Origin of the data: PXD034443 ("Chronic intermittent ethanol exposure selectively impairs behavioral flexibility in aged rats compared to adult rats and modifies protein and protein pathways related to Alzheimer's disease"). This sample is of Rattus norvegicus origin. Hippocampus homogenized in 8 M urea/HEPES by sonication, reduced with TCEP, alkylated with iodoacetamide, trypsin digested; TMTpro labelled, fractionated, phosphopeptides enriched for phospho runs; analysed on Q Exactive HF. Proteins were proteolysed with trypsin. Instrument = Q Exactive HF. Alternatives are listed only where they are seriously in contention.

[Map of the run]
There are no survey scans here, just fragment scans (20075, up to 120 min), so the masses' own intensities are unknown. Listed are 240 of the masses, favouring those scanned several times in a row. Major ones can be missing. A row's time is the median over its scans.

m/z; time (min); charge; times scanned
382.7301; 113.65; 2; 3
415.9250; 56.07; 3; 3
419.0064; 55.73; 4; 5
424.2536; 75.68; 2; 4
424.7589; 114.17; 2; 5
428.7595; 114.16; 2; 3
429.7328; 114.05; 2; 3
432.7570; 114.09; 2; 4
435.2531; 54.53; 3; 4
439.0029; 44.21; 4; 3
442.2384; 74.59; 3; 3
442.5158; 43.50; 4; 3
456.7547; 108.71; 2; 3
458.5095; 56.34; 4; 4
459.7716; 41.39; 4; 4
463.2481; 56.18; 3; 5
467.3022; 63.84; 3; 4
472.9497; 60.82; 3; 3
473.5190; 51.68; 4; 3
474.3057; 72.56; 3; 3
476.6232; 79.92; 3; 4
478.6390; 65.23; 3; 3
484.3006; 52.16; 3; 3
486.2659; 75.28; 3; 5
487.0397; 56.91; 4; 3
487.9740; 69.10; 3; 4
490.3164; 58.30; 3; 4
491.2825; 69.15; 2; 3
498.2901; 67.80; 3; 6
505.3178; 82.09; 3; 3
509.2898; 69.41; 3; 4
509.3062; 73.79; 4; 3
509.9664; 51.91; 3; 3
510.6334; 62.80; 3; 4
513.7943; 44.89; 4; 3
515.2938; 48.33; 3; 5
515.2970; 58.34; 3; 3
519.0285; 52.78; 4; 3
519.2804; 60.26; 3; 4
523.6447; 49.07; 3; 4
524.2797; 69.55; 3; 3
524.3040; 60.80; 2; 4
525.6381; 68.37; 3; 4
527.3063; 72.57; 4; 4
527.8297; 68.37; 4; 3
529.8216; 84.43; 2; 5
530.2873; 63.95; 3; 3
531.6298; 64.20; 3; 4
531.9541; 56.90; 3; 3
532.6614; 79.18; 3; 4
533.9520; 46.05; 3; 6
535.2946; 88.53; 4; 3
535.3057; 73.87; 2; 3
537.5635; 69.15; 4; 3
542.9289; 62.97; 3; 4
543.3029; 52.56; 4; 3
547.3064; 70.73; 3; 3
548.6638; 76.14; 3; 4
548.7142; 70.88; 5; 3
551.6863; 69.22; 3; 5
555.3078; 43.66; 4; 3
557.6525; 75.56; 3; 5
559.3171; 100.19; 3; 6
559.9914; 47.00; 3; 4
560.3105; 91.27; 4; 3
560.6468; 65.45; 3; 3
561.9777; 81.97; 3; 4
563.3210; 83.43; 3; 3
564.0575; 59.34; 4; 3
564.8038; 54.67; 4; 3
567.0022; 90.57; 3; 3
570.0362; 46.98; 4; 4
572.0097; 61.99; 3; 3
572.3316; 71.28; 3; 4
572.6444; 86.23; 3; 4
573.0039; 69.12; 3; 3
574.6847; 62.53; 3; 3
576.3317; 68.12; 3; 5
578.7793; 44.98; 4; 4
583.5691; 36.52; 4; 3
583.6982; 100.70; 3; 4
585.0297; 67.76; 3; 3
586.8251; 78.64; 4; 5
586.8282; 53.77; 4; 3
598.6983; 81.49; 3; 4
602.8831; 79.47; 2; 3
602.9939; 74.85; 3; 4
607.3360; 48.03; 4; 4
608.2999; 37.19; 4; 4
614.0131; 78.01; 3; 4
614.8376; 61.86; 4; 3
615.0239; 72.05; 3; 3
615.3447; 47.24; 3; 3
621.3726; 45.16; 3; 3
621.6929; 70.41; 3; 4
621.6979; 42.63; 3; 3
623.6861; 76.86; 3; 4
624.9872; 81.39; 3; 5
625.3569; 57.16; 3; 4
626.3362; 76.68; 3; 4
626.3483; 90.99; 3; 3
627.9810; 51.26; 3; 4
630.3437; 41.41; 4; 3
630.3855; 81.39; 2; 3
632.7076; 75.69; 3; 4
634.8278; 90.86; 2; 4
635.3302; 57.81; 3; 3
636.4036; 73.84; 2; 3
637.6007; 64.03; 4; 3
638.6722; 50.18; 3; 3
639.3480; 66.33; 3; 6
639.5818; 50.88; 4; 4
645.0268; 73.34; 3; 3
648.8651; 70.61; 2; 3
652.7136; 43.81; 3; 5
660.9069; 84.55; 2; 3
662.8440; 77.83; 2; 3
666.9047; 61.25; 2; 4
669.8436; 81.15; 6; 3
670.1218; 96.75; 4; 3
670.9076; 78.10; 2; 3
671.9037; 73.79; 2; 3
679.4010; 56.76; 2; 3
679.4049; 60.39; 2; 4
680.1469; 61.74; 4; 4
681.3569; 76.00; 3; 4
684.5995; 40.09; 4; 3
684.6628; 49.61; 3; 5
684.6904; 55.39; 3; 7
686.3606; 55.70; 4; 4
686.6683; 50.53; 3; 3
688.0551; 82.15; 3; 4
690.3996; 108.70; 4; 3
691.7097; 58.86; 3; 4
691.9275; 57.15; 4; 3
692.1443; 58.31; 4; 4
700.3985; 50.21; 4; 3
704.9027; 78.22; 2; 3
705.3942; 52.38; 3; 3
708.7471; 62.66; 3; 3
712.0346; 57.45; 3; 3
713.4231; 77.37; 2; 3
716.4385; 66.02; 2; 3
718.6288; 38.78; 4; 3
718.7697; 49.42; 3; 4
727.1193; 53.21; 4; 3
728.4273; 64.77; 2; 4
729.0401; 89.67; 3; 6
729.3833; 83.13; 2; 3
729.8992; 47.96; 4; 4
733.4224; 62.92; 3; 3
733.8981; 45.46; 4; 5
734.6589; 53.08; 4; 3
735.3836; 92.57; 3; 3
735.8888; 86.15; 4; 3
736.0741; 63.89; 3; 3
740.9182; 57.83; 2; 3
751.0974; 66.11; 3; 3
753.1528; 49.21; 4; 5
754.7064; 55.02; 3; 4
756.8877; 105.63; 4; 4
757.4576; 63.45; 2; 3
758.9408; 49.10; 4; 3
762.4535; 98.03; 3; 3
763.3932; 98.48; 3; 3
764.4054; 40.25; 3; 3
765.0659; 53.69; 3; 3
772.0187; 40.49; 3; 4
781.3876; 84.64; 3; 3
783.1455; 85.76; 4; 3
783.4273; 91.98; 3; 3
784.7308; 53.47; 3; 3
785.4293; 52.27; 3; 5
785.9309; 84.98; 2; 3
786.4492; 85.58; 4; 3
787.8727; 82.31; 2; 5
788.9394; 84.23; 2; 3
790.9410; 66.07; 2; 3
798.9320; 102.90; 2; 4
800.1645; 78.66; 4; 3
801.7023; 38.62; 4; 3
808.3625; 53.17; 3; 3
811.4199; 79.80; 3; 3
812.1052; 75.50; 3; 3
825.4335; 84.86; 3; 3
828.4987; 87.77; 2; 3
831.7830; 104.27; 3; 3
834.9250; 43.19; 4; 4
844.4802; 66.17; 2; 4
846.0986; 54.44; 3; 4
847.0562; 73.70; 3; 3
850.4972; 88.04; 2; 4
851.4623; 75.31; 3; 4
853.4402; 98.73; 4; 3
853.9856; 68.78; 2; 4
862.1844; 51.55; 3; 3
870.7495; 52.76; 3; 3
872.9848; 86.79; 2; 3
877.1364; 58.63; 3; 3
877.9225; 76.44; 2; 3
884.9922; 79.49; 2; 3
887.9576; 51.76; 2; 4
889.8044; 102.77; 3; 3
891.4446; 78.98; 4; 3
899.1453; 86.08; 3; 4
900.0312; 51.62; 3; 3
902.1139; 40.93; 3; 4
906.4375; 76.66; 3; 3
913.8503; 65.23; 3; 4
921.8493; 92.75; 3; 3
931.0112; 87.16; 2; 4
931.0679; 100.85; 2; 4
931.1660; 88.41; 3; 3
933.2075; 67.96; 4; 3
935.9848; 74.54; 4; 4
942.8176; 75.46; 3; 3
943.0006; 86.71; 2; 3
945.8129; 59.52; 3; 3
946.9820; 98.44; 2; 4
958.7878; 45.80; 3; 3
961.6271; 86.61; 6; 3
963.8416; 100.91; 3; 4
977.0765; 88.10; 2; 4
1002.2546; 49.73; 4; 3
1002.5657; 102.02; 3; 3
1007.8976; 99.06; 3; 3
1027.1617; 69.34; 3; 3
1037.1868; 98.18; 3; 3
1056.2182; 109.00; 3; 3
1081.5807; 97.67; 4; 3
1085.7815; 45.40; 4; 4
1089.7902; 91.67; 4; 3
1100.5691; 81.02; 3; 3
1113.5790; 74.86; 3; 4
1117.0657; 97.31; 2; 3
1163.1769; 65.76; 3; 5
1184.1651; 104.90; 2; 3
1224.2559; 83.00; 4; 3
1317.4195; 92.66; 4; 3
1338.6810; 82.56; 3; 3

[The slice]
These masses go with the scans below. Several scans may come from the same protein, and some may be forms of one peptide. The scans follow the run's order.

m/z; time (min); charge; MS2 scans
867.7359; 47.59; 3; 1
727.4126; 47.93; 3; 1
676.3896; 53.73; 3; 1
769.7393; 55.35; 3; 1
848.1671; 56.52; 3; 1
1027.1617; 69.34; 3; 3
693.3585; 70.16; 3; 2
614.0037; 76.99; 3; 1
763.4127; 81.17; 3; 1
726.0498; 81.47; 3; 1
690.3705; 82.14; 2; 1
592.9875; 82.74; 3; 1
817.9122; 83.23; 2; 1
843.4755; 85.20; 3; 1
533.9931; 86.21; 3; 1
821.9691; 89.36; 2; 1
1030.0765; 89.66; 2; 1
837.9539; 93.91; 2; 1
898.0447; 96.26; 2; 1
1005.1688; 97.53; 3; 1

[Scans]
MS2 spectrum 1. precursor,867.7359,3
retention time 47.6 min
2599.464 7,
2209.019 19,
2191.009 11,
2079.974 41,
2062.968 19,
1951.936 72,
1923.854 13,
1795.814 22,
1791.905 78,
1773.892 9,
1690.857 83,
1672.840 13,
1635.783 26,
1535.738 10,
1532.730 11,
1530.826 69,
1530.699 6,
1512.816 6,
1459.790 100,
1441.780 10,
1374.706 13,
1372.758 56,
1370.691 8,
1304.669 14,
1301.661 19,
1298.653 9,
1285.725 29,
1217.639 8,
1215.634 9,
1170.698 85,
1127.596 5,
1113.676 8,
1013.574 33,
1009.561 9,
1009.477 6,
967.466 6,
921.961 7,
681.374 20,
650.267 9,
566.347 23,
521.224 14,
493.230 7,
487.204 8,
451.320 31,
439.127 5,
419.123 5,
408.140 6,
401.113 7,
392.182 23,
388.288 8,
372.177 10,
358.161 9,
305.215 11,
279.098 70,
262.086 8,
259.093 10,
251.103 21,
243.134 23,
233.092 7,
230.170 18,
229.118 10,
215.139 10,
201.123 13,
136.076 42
Fragment assignments: y1 +K(tmtpro) at 451.32, y2 +D at 566.35, y3 +D at 681.37, y4 +K(tmtpro) at 1113.68, y5 +G at 1170.70, y6 +D at 1285.73, y7 +S at 1372.76, y8 +S at 1459.79, y9 +A at 1530.83, y10 +C(cam) at 1690.86, y11 +T at 1791.91, y12 +C(cam) at 1951.94, b2 +YD at 279.10, b3 +L at 392.18, b4 +E at 521.22, b5 +E at 650.27, y8-H2O at 1441.78, y9-H2O at 1512.82, y10-H2O at 1672.84, y11-H2O at 1773.89, y12-H2O++ at 967.47, y13-H2O at 2062.97, a2 at 251.10, a4 at 493.23, int DL-CO at 201.12, int LE-CO at 215.14, int DL at 229.12, int LE at 243.13, int EE at 259.09, int C(cam)T at 262.09, int DLE at 358.16, int LEE at 372.18, int EEC(cam)-H2O at 401.11, int EEC(cam) at 419.12, int DLEE at 487.20, imm Y at 136.08, tag ion at 305.22
Proposed sequence: YDLEEC(cam)TC(cam)ASSDGK(tmtpro)DDK(tmtpro) [high, 99%]
Protein: Disintegrin and metalloproteinase domain-containing protein 10 (Adam10, Q10743)

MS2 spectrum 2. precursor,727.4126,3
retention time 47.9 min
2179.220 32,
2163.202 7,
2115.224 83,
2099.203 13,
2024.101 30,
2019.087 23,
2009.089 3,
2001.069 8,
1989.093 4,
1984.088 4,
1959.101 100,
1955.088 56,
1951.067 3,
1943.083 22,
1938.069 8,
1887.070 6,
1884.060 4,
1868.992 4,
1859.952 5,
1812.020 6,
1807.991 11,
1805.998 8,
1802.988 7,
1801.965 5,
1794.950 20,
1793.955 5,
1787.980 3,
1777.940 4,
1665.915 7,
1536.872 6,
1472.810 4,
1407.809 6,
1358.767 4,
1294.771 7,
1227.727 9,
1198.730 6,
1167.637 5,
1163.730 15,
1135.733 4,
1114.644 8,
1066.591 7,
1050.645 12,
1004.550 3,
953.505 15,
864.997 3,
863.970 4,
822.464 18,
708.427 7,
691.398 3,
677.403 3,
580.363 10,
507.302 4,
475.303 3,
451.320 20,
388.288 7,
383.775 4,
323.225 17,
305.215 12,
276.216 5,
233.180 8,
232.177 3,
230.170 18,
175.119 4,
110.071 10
Fragment assignments: y1 +K(tmtpro) at 451.32, y2 +E at 580.36, y3 +Q at 708.43, y4 +N at 822.46, y5 +M at 953.51, y6 +I at 1066.59, y7 +T at 1167.64, y9++ +K(tmtpro)E at 865.00, b3++ +(tmtpro)-M(ox)K(tmtpro)E at 507.30, b4 +T at 1114.64, b5 +I at 1227.73, b6 +M at 1358.77, b7 +N at 1472.81, y3-NH3 at 691.40, b4-CH4SO at 1050.65, b5-CH4SO at 1163.73, b6-CH4SO at 1294.77, b8-CH4SO at 1536.87, b9-CH4SO at 1665.92, tag ion at 305.22
Proposed sequence: (tmtpro)-M(ox)K(tmtpro)ETIMNQEK(tmtpro) [high, 99%]
Protein: Transcription factor BTF3 (Btf3, A6I541)

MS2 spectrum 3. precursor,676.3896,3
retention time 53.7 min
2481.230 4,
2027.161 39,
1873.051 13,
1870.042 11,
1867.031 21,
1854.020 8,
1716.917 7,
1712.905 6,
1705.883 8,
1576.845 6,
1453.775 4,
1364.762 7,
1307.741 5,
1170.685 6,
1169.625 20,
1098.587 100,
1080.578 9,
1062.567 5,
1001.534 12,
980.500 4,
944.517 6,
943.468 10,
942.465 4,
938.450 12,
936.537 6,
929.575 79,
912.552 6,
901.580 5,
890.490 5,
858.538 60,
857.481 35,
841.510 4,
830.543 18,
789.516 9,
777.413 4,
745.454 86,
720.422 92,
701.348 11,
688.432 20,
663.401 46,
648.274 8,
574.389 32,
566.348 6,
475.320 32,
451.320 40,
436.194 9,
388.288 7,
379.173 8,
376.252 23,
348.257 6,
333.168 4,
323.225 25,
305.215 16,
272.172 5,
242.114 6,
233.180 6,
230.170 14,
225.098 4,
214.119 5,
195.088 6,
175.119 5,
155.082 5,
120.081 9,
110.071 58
Fragment assignments: y1 +K(tmtpro) at 451.32, y2 +D at 566.35, y3 +P at 663.40, y4 +G at 720.42, y5 +H at 857.48, y6 +S at 944.52, y7 +G at 1001.53, y8 +P at 1098.59, y9 +A at 1169.63, y12 +NGL at 1453.78, b1 +(tmtpro)-A at 376.25, b2 +V at 475.32, b3 +V at 574.39, b4 +N at 688.43, b5 +G at 745.45, b6 +L at 858.54, b7 +A at 929.58, b10 +PGS at 1170.69, b11 +H at 1307.74, b12 +G at 1364.76, b14 +PD at 1576.85, y8-H2O at 1080.58, b6-NH3 at 841.51, b7-NH3 at 912.55, a1 at 348.26, a6 at 830.54, a7 at 901.58, prec at 2027.16, int PG at 155.08, int HG at 195.09, int VN at 214.12, int SH at 225.10, int PGS at 242.11, int PGSH at 379.17, int PGSHG at 436.19, imm H at 110.07, tag ion at 305.22
Proposed sequence: (tmtpro)-AVVNGLAPGSHGPDK(tmtpro) [high, 99%]
Protein: Sorbin and SH3 domain containing 1 (Sorbs1, A0ABK0LDC1)

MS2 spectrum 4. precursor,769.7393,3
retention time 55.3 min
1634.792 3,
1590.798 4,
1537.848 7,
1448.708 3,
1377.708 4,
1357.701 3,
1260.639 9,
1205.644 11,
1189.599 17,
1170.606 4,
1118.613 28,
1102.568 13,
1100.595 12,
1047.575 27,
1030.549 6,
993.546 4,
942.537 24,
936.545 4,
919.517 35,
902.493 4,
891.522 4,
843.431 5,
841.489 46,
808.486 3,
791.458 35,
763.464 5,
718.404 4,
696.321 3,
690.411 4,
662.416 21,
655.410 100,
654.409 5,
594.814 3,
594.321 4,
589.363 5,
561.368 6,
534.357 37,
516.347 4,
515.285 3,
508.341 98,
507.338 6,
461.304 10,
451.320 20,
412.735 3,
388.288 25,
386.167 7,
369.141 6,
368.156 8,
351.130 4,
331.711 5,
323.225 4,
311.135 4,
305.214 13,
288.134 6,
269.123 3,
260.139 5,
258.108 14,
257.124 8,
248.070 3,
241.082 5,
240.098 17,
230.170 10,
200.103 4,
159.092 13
Fragment assignments: y1 +K(tmtpro) at 451.32, y2 +G at 508.34, y3 +F at 655.41, y4 +W at 841.49, y5 +T at 942.54, y6 +C(cam) at 1102.57, y7 +S at 1189.60, y8 +A at 1260.64, b2 +TK(tmtpro) at 534.36, b3 +Q at 662.42, b3++ at 331.71, b4 +E at 791.46, b5 +Q at 919.52, b6 +Q at 1047.58, b7 +A at 1118.61, b8 +S at 1205.64, y4-NH3++ at 412.74, b2-H2O at 516.35, b5-NH3 at 902.49, b6-NH3 at 1030.55, b6-H2O++ at 515.29, b7-H2O at 1100.60, b8-H2O++ at 594.32, b8-NH3++ at 594.81, b10-H2O at 1448.71, b11-H2O at 1634.79, a4 at 763.46, a5 at 891.52, int QA at 200.10, int QE-H2O at 240.10, int SC(cam) at 248.07, int QQ at 257.12, int QE at 258.11, int TW-CO at 260.14, int TW at 288.13, int QEQ-H2O at 368.16, int QEQ at 386.17, int K(tmtpro)Q at 561.37, int K(tmtpro)QE at 690.41, imm W at 159.09, tag ion at 305.21
Proposed sequence: TK(tmtpro)QEQQASC(cam)TWFGK(tmtpro) [high, 99%]
Protein: Peripheral plasma membrane protein CASK (Cask, Q62915)

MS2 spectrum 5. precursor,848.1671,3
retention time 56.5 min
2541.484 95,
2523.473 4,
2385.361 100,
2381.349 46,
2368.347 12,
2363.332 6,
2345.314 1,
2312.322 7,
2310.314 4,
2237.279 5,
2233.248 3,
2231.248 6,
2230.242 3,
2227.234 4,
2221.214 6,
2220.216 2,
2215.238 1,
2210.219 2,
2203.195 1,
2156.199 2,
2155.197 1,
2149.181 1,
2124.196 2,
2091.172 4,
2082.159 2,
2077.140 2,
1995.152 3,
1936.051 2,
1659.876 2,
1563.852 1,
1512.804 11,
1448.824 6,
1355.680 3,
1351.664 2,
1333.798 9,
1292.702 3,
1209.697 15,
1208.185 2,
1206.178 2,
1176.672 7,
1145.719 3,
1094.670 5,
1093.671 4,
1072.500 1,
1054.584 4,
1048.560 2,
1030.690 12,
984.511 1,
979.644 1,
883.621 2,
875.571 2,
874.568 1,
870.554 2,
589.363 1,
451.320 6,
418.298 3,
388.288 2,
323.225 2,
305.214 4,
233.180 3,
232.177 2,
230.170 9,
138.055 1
Fragment assignments: y1 +K(tmtpro) at 451.32, y2 +K(tmtpro) at 883.62, y3 +F at 1030.69, y4 +D at 1145.72, y6 +ST at 1333.80, y7 +D at 1448.82, y8 +D at 1563.85, b1 +(tmtpro)-L at 418.30, b3 +EK(tmtpro) at 979.64, b4 +D at 1094.67, b5 +D at 1209.70, b8 +STD at 1512.80, b9 +F at 1659.88, y10-NH3++ at 1054.58, tag ion at 305.21
Proposed sequence: (tmtpro)-LEK(tmtpro)DDSTDFK(tmtpro)K(tmtpro) [high, 99%]
Protein: Protein phosphatase 1 regulatory subunit 12A (Ppp1r12a, Q10728)

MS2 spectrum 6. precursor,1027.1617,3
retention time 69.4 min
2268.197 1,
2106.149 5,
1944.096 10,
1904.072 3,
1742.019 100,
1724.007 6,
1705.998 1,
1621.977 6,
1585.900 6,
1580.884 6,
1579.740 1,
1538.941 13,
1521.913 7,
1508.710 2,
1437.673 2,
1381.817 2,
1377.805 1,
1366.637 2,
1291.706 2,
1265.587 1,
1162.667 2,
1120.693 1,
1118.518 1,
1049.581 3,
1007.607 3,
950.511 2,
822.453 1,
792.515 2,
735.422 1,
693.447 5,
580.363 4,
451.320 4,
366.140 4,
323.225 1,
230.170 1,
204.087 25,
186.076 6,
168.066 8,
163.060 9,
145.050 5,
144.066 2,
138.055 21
Fragment assignments: y1 +K(tmtpro) at 451.32, y2 +E at 580.36, y3 +L at 693.45, y4 +V at 792.52, y6 +SQ at 1007.61, y7 +I at 1120.69, ox HexNAc fragment at 138.06, ox HexNAc fragment at 144.07, ox HexNAc-2H2O at 168.07, ox HexNAc-H2O at 186.08, ox HexNAc at 204.09, ox HexHexNAc at 366.14, Y0 at 1538.94, Y1 at 1742.02
Proposed sequence: (tmtpro)-N(HexNAc2Hex7)ISQVLEK(tmtpro) [fairly high, 90%]
Protein: Disintegrin and metalloproteinase domain-containing protein 10 (Adam10, Q10743)

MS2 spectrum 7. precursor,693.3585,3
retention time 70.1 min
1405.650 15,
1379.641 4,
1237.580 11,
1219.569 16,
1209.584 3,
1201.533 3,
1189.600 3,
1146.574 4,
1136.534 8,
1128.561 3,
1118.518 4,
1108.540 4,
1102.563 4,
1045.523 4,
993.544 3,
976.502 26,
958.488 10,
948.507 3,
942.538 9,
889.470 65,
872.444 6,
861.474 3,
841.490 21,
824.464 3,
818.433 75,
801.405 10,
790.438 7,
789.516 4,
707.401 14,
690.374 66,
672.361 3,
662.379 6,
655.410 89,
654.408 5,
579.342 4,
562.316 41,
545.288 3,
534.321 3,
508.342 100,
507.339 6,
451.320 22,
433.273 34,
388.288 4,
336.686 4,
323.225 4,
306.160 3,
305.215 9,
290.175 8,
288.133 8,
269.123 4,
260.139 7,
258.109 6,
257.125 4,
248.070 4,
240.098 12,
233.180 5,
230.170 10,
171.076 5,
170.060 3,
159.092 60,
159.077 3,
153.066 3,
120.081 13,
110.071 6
Against scan 4, this peptide measures about 229.14 Da lighter. Recurring here: scan 4's y1, y2, y3, y4, y5, y6 and y7. Shifted by that mass: that scan's b3 to 433.27 (b1 here), b4 to 562.32 (b2 here), b5 to 690.37 (b3 here), b6 to 818.43 (b4 here), b7 to 889.47 (b5 here).
Fragment assignments: y1 +K(tmtpro) at 451.32, y2 +G at 508.34, y3 +F at 655.41, y4 +W at 841.49, y5 +T at 942.54, y6 +C(cam) at 1102.56, y7 +S at 1189.60, b1 +(tmtpro)-Q at 433.27, b2 +E at 562.32, b3 +Q at 690.37, b4 +Q at 818.43, b5 +A at 889.47, b6 +S at 976.50, b7 +C(cam) at 1136.53, b8 +T at 1237.58, y4-NH3 at 824.46, b2-NH3 at 545.29, b3-H2O at 672.36, b4-NH3 at 801.41, b5-NH3 at 872.44, b6-H2O at 958.49, b7-H2O at 1118.52, b8-H2O at 1219.57, b9-H2O at 1405.65, a2 at 534.32, a3 at 662.38, a4 at 790.44, a5 at 861.47, a6 at 948.51, a7 at 1108.54, a8 at 1209.58, int AS at 159.08, int EQ-H2O at 240.10, int SC(cam) at 248.07, int QQ at 257.13, int EQ at 258.11, int TW-CO at 260.14, int TW at 288.13, imm F at 120.08, imm W at 159.09, tag ion at 305.22
Proposed sequence: (tmtpro)-QEQQASC(cam)TWFGK(tmtpro) [high, 99%]
Protein: Peripheral plasma membrane protein CASK (Cask, Q62915)

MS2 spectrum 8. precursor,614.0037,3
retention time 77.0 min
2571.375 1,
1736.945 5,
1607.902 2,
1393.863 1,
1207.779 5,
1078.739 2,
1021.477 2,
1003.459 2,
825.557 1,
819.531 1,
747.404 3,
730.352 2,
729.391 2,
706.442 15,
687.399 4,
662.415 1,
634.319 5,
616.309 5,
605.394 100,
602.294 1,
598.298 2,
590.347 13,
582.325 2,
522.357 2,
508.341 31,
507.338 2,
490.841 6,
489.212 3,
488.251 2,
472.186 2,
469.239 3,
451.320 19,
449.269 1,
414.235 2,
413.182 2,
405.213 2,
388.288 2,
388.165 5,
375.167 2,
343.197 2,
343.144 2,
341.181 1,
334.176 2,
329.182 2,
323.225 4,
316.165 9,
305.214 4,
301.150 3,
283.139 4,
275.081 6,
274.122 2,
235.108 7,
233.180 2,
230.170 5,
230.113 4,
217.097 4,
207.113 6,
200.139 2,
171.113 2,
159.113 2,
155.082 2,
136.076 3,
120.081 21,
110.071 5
Fragment assignments: y1 +K(tmtpro) at 451.32, y2 +G at 508.34, y3 +P at 605.39, y4 +T at 706.44, y5 +I at 819.53, b2 +FS at 235.11, b3 +V at 334.18, b4 +A at 405.21, b6 +TQ at 634.32, b7 +I at 747.40, b9 +C(cam)N at 1021.48, b2-H2O at 217.10, b3-H2O at 316.17, b5-H2O at 488.25, b6-H2O at 616.31, b7-H2O at 729.39, b9-H2O at 1003.46, a2 at 207.11, int PG at 155.08, int VA at 171.11, int TQ at 230.11, int IC(cam) at 274.12, int C(cam)N at 275.08, int ATQ-H2O at 283.14, int ATQ at 301.15, int NIT at 329.18, int TQI at 343.20, int IC(cam)N at 388.17, int ATQI at 414.24, int C(cam)NIT at 489.21, imm F at 120.08, tag ion at 305.21
Proposed sequence: FSVATQIC(cam)NITPGK(tmtpro) [high, 99%]
Protein: T-kininogen 2 (P08932) (or a close relative)

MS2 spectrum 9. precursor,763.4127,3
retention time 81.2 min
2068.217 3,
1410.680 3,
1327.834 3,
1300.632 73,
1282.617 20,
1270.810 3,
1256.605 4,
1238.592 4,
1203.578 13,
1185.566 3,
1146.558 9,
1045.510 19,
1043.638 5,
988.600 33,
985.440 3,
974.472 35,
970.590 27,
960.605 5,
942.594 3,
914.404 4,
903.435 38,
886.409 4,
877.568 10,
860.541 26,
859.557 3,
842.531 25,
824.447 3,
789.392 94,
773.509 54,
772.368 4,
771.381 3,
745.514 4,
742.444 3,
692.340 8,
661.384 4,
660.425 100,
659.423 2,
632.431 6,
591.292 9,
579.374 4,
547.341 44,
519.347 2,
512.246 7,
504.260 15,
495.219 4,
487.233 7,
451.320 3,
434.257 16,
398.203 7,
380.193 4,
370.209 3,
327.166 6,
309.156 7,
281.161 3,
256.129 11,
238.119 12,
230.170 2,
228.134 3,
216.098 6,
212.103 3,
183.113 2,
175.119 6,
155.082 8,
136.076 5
Fragment assignments: y1 +R at 175.12, y4 +PMT at 504.26, y5 +S at 591.29, y6 +T at 692.34, y7 +P at 789.39, y8 +N at 903.44, y9 +A at 974.47, y10 +A at 1045.51, y11 +T at 1146.56, y12 +G at 1203.58, y13 +P at 1300.63, b1 +(tmtpro)-E at 434.26, b2 +L at 547.34, b3 +L at 660.43, b4 +L at 773.51, b5 +S at 860.54, b6 +Q at 988.60, y4-NH3 at 487.23, y7-H2O at 771.38, y7-NH3 at 772.37, y8-NH3 at 886.41, y12-H2O at 1185.57, y13-H2O at 1282.62, y14-H2O at 1410.68, b5-H2O at 842.53, b6-H2O at 970.59, a2 at 519.35, a3 at 632.43, a4 at 745.51, a6 at 960.61, int PG at 155.08, int NP at 212.10, int SQ at 216.10, int PGT-H2O at 238.12, int PGT at 256.13, int PGTA at 327.17, int PGTAA at 398.20, int PGTAAN at 512.25
Proposed sequence: (tmtpro)-ELLLSQPGTAANPTSPMTR [high, 99%]
Protein: Synaptosomal-associated protein 47 (Snap47, Q6P6S0)

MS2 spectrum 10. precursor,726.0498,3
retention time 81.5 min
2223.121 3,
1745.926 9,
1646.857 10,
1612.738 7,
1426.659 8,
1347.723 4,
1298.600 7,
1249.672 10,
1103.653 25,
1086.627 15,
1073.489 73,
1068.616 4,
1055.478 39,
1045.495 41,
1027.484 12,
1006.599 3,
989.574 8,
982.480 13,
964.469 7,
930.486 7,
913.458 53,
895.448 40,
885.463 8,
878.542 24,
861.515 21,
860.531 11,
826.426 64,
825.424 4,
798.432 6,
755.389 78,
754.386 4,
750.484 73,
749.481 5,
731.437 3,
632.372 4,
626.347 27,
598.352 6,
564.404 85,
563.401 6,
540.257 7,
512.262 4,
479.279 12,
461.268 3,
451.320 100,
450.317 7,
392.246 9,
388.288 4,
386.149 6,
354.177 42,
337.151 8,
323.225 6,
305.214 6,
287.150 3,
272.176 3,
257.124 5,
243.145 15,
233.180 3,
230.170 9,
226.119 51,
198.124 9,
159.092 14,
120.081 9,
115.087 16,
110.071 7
Fragment assignments: y1 +K(tmtpro) at 451.32, y2 +I at 564.40, y3 +W at 750.48, y4 +Q at 878.54, y5 +Q at 1006.60, y6 +P at 1103.65, b1 +(tmtpro)-S at 392.25, b2 +S at 479.28, b3 +F at 626.35, b4 +E at 755.39, b5 +A at 826.43, b6 +S at 913.46, b7 +C(cam) at 1073.49, b9 +PQ at 1298.60, b10 +Q at 1426.66, b11 +W at 1612.74, y4-H2O at 860.53, y4-NH3 at 861.52, y5-NH3 at 989.57, y6-NH3 at 1086.63, b2-H2O at 461.27, b6-H2O at 895.45, b7-H2O at 1055.48, a3 at 598.35, a5 at 798.43, a6 at 885.46, a7 at 1045.50, int PQ-CO at 198.12, int PQ at 226.12, int QQ at 257.12, int PQQ at 354.18, int C(cam)PQ at 386.15, int PQQW at 540.26, imm F at 120.08, imm W at 159.09, tag ion at 305.21
Proposed sequence: (tmtpro)-SSFEASC(cam)PQQWIK(tmtpro) [high, 99%]
Protein: Cytochrome c oxidase assembly factor 6 (Coa6, A0ABK0LE58)

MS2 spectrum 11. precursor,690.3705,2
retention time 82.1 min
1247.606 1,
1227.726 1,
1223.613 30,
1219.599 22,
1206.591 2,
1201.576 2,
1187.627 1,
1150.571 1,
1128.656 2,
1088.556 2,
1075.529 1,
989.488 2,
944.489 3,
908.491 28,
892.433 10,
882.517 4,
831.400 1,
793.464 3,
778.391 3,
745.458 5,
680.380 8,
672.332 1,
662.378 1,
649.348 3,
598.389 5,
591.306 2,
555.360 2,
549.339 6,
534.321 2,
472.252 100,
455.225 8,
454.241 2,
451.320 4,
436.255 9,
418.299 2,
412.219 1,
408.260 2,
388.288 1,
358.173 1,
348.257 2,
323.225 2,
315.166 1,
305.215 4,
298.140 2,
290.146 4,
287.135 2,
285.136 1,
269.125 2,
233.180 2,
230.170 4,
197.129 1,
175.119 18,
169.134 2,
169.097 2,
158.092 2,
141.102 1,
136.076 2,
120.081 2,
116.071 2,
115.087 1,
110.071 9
Fragment assignments: y1 +R at 175.12, y4 +PAE at 472.25, y7 +MLD at 831.40, y8 +L at 944.49, b1 +(tmtpro)-M at 436.26, b2 +L at 549.34, b3 +M at 680.38, b4 +L at 793.46, b5 +D at 908.49, y1-NH3 at 158.09, y2-NH3 at 287.14, y3-NH3 at 358.17, y4-H2O at 454.24, y4-NH3 at 455.23, y5-H2O++ at 285.14, a1 at 408.26, int PA-CO at 141.10, int PA at 169.10, int PAE at 298.14, tag ion at 305.22
Proposed sequence: (tmtpro)-MLMLDPAER [high, 99%]
Protein: Peripheral plasma membrane protein CASK (Cask, Q62915)

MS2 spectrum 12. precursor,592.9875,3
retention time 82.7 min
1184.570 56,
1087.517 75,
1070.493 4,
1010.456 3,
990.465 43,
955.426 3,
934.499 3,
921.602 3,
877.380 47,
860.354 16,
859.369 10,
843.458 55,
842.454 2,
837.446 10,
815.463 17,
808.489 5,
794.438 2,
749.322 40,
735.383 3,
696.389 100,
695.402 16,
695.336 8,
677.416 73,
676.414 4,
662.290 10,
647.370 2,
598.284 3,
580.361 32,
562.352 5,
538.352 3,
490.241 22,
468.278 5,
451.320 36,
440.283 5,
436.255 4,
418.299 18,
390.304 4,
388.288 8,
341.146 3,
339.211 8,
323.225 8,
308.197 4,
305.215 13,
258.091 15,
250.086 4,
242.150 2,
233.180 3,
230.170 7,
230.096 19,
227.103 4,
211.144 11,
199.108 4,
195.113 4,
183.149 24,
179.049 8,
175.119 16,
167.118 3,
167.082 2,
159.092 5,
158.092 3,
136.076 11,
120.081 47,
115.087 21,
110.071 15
Fragment assignments: y1 +K(tmtpro) at 451.32, y2 +E at 580.36, y3 +P at 677.42, y3++ at 339.21, y4 +C(cam) at 837.45, y5 +P at 934.50, b1 +(tmtpro)-L at 418.30, b3 +YD at 696.39, b4 +F at 843.46, y2-H2O at 562.35, a1 at 390.30, a4 at 815.46, imm F at 120.08, imm Y at 136.08, tag ion at 305.22
Proposed sequence: (tmtpro)-LYDFPC(cam)PEK(tmtpro) [high, 99%]
Protein: Echinoderm microtubule-associated protein-like 5 (Eml5, Q6ED65)

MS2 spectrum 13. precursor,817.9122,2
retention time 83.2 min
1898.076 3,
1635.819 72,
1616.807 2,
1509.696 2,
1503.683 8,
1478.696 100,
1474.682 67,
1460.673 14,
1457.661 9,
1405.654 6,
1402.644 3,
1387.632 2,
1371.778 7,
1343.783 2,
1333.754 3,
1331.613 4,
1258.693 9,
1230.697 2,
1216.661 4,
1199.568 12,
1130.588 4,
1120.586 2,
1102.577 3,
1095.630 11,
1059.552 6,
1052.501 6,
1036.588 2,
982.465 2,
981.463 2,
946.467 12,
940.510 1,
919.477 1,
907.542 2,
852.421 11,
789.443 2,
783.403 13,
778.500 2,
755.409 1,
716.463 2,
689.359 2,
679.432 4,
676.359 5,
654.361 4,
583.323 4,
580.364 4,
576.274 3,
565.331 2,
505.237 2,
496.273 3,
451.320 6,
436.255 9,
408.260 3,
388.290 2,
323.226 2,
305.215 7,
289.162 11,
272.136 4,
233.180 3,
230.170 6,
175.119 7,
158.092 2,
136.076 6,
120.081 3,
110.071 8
Fragment assignments: y1 +R at 175.12, y2 +N at 289.16, y4 +SE at 505.24, y5 +A at 576.27, y6 +L at 689.36, y7 +Y at 852.42, y8 +E at 981.46, y9 +A at 1052.50, y10 +F at 1199.57, b1 +(tmtpro)-M at 436.26, b2 +F at 583.32, b3 +A at 654.36, b4 +E at 783.40, b5 +Y at 946.47, b6 +L at 1059.55, b7 +A at 1130.59, y1-NH3 at 158.09, y2-NH3 at 272.14, a1 at 408.26, a4 at 755.41, imm F at 120.08, imm Y at 136.08, tag ion at 305.22, y8 M+1 at 982.47
Proposed sequence: (tmtpro)-MFAEYLASENR [high, 99%]
Protein: Coatomer subunit epsilon (Cope, A6KA59)

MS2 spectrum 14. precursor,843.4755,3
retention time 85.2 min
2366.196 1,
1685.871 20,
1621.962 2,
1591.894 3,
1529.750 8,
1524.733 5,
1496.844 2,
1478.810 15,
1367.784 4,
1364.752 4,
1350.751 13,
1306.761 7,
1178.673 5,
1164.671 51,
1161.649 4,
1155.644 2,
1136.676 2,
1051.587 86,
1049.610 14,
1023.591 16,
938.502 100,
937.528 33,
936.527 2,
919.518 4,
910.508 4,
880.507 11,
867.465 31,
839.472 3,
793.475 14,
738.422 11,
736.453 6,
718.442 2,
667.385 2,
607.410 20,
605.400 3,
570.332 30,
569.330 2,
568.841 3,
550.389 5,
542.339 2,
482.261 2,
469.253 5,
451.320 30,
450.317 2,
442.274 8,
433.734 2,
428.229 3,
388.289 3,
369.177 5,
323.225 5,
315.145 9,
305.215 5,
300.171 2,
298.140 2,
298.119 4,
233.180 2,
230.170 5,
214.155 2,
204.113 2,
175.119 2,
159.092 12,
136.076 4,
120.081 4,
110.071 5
Fragment assignments: y1 +K(tmtpro) at 451.32, y2 +V at 550.39, y3 +G at 607.41, y4 +E at 736.45, y5 +G at 793.48, y6 +S at 880.51, y7 +G at 937.53, y9 +QI at 1178.67, y10 +W at 1364.75, b1 +(tmtpro)-H at 442.27, b2 +Q at 570.33, b3 +P at 667.39, b4 +A at 738.42, b5 +E at 867.47, b6 +A at 938.50, b7 +L at 1051.59, b8 +I at 1164.67, b9 +W at 1350.75, b10 +Q at 1478.81, b11 +I at 1591.89, y4-H2O at 718.44, y7-H2O at 919.52, y9-NH3 at 1161.65, a2 at 542.34, a5 at 839.47, a6 at 910.51, a7 at 1023.59, a8 at 1136.68, int PAE at 298.14, int IW at 300.17, int WQ at 315.15, int PAEA at 369.18, int IWQ at 428.23, int PAEAL at 482.26, imm H at 110.07, imm W at 159.09, tag ion at 305.22
Proposed sequence: (tmtpro)-HQPAEALIWQIGSGEGVK(tmtpro) [high, 99%]
Protein: Kinase suppressor of ras 1 (Ksr1, A0A8I6AAT0)

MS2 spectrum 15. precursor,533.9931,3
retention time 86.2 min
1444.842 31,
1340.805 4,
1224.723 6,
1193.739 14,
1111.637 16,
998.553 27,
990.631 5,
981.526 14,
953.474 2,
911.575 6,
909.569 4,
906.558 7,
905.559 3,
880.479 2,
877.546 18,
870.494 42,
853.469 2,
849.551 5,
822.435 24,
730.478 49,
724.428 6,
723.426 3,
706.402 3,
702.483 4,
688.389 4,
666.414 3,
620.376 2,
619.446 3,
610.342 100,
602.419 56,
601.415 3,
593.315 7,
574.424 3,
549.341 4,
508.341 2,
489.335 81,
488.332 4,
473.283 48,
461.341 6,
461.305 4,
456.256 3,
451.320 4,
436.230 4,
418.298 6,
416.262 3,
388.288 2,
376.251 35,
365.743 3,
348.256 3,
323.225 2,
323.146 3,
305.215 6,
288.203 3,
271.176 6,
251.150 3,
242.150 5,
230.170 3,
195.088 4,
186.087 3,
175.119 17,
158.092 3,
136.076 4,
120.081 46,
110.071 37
Fragment assignments: y1 +R at 175.12, y2 +L at 288.20, y3 +Q at 416.26, y4 +G at 473.28, y5 +H at 610.34, y6 +L at 723.43, y7 +F at 870.49, y8 +Q at 998.55, y9 +I at 1111.64, y10 +I at 1224.72, b1 +(tmtpro)-A at 376.25, b2 +I at 489.34, b3 +I at 602.42, b4 +Q at 730.48, b5 +F at 877.55, b6 +L at 990.63, y1-NH3 at 158.09, y2-NH3 at 271.18, y4-NH3 at 456.26, y5-NH3 at 593.32, y6-NH3 at 706.40, y7-NH3 at 853.47, y8-NH3 at 981.53, a1 at 348.26, a2 at 461.34, a3 at 574.42, a4 at 702.48, a5 at 849.55, int GQ at 186.09, int HG at 195.09, int IQ at 242.15, int LH at 251.15, int HGQ at 323.15, int LHGQ at 436.23, imm H at 110.07, imm F at 120.08, tag ion at 305.22
Proposed sequence: (tmtpro)-AIIQFLHGQLR [high, 99%]
Protein: Small glutamine-rich tetratricopeptide repeat-containing protein alpha (Sgta, O70593)

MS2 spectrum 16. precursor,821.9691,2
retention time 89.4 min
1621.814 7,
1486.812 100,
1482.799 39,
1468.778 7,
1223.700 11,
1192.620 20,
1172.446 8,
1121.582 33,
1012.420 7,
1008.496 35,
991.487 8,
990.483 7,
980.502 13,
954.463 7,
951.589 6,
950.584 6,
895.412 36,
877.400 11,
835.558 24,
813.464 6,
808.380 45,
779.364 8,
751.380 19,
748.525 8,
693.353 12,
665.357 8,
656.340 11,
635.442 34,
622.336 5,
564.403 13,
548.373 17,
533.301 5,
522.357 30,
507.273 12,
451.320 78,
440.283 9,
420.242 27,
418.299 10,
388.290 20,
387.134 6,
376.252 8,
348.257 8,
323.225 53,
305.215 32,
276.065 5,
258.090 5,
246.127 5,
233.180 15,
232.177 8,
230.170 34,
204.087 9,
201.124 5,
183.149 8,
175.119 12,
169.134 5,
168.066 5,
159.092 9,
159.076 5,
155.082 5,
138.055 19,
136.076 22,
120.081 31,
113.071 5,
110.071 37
Fragment assignments: y1 +K(tmtpro) at 451.32, y2 +A at 522.36, y3 +L at 635.44, y4 +I at 748.53, y5 +S at 835.56, y6 +D at 950.58, y8 +SW at 1223.70, b1 +(tmtpro)-D at 420.24, b2 +S at 507.27, b3 +W at 693.35, b4 +D at 808.38, b5 +S at 895.41, b6 +I at 1008.50, b7 +L at 1121.58, b8 +A at 1192.62, b5-H2O at 877.40, b6-H2O at 990.48, a3 at 665.36, a6 at 980.50, int SI at 201.12, imm W at 159.09, tag ion at 305.22, y6 M+1 at 951.59, b6-H2O M+1 at 991.49
Proposed sequence: (tmtpro)-DSWDSILAK(tmtpro) [high, 99%]
Protein: TBC1 domain family, member 13 (Tbc1d13, A0ABK0LAM5)

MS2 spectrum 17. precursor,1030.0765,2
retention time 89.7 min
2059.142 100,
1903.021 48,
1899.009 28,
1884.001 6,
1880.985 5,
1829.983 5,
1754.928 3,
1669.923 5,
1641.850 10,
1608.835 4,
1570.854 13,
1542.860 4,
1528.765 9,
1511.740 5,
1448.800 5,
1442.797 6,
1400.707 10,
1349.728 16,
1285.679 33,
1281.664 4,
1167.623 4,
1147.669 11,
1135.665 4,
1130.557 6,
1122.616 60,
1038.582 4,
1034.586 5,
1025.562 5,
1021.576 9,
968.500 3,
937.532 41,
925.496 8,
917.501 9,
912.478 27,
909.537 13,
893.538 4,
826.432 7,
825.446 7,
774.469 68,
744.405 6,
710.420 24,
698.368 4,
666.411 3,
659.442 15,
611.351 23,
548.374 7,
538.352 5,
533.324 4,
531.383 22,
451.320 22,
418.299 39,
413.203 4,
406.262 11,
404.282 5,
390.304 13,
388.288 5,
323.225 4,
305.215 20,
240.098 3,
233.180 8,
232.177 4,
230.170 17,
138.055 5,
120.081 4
Fragment assignments: y1 +K(tmtpro) at 451.32, y2 +C(cam) at 611.35, y3 +V at 710.42, y4 +D at 825.45, y5 +S at 912.48, y6 +I at 1025.56, y7 +P at 1122.62, y8 +Y at 1285.68, y9 +D at 1400.71, y10 +Q at 1528.77, y11 +L at 1641.85, b1 +(tmtpro)-L at 418.30, b2 +L at 531.38, b3 +Q at 659.44, b4 +D at 774.47, b5 +Y at 937.53, b6 +P at 1034.59, b7 +I at 1147.67, b9 +SD at 1349.73, b10 +V at 1448.80, b11 +C(cam) at 1608.84, y10-NH3 at 1511.74, a1 at 390.30, a5 at 909.54, prec at 2059.14, int PISD at 413.20, tag ion at 305.22
Proposed sequence: (tmtpro)-LLQDYPISDVC(cam)K(tmtpro) [high, 99%]
Protein: TBC1 domain family, member 13 (Tbc1d13, A0ABK0LAM5)

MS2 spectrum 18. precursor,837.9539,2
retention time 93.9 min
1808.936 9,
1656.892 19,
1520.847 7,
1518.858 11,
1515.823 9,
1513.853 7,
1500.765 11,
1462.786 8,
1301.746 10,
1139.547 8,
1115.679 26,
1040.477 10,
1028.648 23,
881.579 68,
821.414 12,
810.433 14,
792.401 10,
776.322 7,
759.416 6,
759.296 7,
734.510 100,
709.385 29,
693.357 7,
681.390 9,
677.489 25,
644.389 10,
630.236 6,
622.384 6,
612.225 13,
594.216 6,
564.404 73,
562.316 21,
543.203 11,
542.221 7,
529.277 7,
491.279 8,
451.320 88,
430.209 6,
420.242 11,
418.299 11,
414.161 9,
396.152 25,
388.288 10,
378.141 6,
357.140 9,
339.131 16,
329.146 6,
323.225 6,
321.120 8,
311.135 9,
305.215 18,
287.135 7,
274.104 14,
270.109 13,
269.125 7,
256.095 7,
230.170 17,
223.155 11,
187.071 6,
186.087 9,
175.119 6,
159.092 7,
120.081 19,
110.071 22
Fragment assignments: y1 +K(tmtpro) at 451.32, y2 +L at 564.40, y3 +L at 677.49, y4 +G at 734.51, y5 +F at 881.58, y6 +F at 1028.65, y7 +S at 1115.68, y9 +GE at 1301.75, b2 +QG at 186.09, b3 +T at 287.14, b3-H2O at 269.13, b3-NH3 at 270.11, b4-NH3 at 357.14, b5-NH3 at 414.16, b6-H2O at 542.22, b6-NH3 at 543.20, b7-NH3 at 630.24, b8-H2O at 776.32, int GE at 187.07, int SGE-H2O at 256.10, int SGE at 274.10, imm F at 120.08, tag ion at 305.22
Proposed sequence: QGTSGESFFGLLK(tmtpro) [high, 99%]
Protein: Signal-induced proliferation-associated 1-like protein 1 (Sipa1l1, O35412)

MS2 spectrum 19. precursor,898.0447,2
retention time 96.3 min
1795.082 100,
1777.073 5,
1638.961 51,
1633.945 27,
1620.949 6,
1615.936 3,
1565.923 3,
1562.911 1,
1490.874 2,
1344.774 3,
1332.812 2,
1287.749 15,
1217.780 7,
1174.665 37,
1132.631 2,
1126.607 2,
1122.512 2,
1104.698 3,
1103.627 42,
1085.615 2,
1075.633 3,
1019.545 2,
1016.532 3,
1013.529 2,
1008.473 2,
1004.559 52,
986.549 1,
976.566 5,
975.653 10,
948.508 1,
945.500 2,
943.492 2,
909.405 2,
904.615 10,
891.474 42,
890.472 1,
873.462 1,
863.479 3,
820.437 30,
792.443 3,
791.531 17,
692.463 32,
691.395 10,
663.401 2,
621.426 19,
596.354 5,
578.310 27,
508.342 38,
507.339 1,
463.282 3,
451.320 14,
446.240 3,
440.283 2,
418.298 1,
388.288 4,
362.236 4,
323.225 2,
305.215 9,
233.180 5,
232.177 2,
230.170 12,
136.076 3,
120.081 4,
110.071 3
Fragment assignments: y1 +K(tmtpro) at 451.32, y2 +G at 508.34, y3 +I at 621.43, y4 +A at 692.46, y5 +V at 791.53, y6 +L at 904.62, y7 +A at 975.65, y8 +E at 1104.70, y9 +L at 1217.78, y10 +D at 1332.81, b1 +(tmtpro)-G at 362.24, b2 +T at 463.28, b3 +D at 578.31, b4 +L at 691.40, b5 +E at 820.44, b6 +A at 891.47, b7 +L at 1004.56, b8 +V at 1103.63, b9 +A at 1174.67, b10 +I at 1287.75, b11 +G at 1344.77, b6-H2O at 873.46, b7-H2O at 986.55, b8-H2O at 1085.62, a4 at 663.40, a5 at 792.44, a6 at 863.48, a7 at 976.57, a8 at 1075.63, prec at 1795.08, tag ion at 305.22
Proposed sequence: (tmtpro)-GTDLEALVAIGK(tmtpro) [high, 99%]
Protein: NBAS subunit of NRZ tethering complex (Nbas, F1M0U5)

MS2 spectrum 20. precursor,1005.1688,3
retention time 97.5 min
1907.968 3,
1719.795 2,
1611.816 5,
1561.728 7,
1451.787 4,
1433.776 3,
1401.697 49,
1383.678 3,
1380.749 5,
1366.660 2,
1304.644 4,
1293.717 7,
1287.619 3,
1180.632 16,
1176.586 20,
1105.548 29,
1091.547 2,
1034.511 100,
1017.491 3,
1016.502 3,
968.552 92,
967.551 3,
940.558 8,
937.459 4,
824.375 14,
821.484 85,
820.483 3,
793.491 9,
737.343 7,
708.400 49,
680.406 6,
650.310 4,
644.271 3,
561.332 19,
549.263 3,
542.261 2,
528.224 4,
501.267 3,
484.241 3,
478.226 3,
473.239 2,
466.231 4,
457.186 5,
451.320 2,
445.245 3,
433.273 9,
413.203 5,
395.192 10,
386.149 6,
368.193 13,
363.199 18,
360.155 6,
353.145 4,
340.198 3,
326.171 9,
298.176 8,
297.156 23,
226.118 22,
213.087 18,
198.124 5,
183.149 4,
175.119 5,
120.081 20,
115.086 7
Fragment assignments: y1 +R at 175.12, y3 +ST at 363.20, y4 +D at 478.23, y5 +A at 549.26, y6 +T at 650.31, y7 +S at 737.34, y8 +S at 824.38, y9 +L at 937.46, y10 +P at 1034.51, y11 +A at 1105.55, y12 +A at 1176.59, y13 +Q at 1304.64, y14 +P at 1401.70, y15 +C(cam) at 1561.73, y17 +SA at 1719.80, b1 +(tmtpro)-Q at 433.27, b2 +Q at 561.33, b3 +F at 708.40, b4 +I at 821.48, b5 +F at 968.55, b7 +PD at 1180.63, b8 +I at 1293.72, b9 +S at 1380.75, b10 +A at 1451.79, b11 +C(cam) at 1611.82, b14 +PQA at 1907.97, y10-H2O at 1016.50, y10-NH3 at 1017.49, y13-NH3 at 1287.62, y14-H2O at 1383.68, b10-H2O at 1433.78, a3 at 680.41, a4 at 793.49, a5 at 940.56, int PQ-CO at 198.12, int PD at 213.09, int PQ at 226.12, int PQA at 297.16, int PLS at 298.18, int PDI at 326.17, int FPD at 360.16, int PQAA at 368.19, int C(cam)PQ at 386.15, int PDIS at 413.20, int AC(cam)PQ at 457.19, int IFPD at 473.24, int PDISA at 484.24, int PDISAC(cam) at 644.27, imm F at 120.08
Proposed sequence: (tmtpro)-QQFIFPDISAC(cam)PQAAPLSSTADSTR as its M+1 isotope [fairly high, 90%]
Protein: Kinase suppressor of ras 1 (Ksr1, A0A8I6AAT0)

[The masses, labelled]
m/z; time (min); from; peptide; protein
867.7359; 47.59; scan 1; YDLEEC(cam)TC(cam)ASSDGK(tmtpro)DDK(tmtpro); Adam10
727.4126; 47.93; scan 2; (tmtpro)-M(ox)K(tmtpro)ETIMNQEK(tmtpro); Btf3
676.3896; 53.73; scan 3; (tmtpro)-AVVNGLAPGSHGPDK(tmtpro); Sorbs1
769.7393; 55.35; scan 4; TK(tmtpro)QEQQASC(cam)TWFGK(tmtpro); Cask
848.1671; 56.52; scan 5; (tmtpro)-LEK(tmtpro)DDSTDFK(tmtpro)K(tmtpro); Ppp1r12a
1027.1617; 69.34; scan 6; (tmtpro)-N(HexNAc2Hex7)ISQVLEK(tmtpro); Adam10
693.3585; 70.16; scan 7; (tmtpro)-QEQQASC(cam)TWFGK(tmtpro); Cask
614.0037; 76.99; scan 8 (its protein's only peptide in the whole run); FSVATQIC(cam)NITPGK(tmtpro); T-kininogen 2 (P08932) (or a close relative) (rests on one peptide)
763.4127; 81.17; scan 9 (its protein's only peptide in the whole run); (tmtpro)-ELLLSQPGTAANPTSPMTR; Snap47 (rests on one peptide)
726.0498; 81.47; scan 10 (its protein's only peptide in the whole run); (tmtpro)-SSFEASC(cam)PQQWIK(tmtpro); Coa6 (rests on one peptide)
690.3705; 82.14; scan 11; (tmtpro)-MLMLDPAER; Cask
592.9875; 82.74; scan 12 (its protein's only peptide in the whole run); (tmtpro)-LYDFPC(cam)PEK(tmtpro); Eml5 (rests on one peptide)
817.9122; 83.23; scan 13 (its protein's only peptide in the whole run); (tmtpro)-MFAEYLASENR; Cope (rests on one peptide)
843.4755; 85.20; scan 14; (tmtpro)-HQPAEALIWQIGSGEGVK(tmtpro); Ksr1
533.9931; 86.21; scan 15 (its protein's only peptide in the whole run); (tmtpro)-AIIQFLHGQLR; Sgta (rests on one peptide)
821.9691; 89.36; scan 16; (tmtpro)-DSWDSILAK(tmtpro); Tbc1d13
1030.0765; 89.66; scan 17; (tmtpro)-LLQDYPISDVC(cam)K(tmtpro); Tbc1d13
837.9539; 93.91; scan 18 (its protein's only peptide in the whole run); QGTSGESFFGLLK(tmtpro); Sipa1l1 (rests on one peptide)
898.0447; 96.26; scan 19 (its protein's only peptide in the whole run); (tmtpro)-GTDLEALVAIGK(tmtpro); Nbas (rests on one peptide)
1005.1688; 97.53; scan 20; (tmtpro)-QQFIFPDISAC(cam)PQAAPLSSTADSTR as its M+1 isotope; Ksr1

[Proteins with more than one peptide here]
- Scans 1 and 6: 2 peptides of Disintegrin and metalloproteinase domain-containing protein 10 (Adam10, Q10743). These scans cover residues 440-447 and 576-592 of its 749 residues.
- Scans 4, 7 and 11: 3 peptides of Peripheral plasma membrane protein CASK (Cask, Q62915). These scans cover residues 256-264 and 678-691 of its 909 residues.
- Scans 14 and 20: 2 peptides of Kinase suppressor of ras 1 (Ksr1, A0A8I6AAT0). These scans cover residues 485-509 and 788-805 of its 915 residues.
- Scans 16 and 17: 2 peptides of TBC1 domain family, member 13 (Tbc1d13, A0ABK0LAM5). These scans cover residues 118-126 and 438-449 of its 461 residues.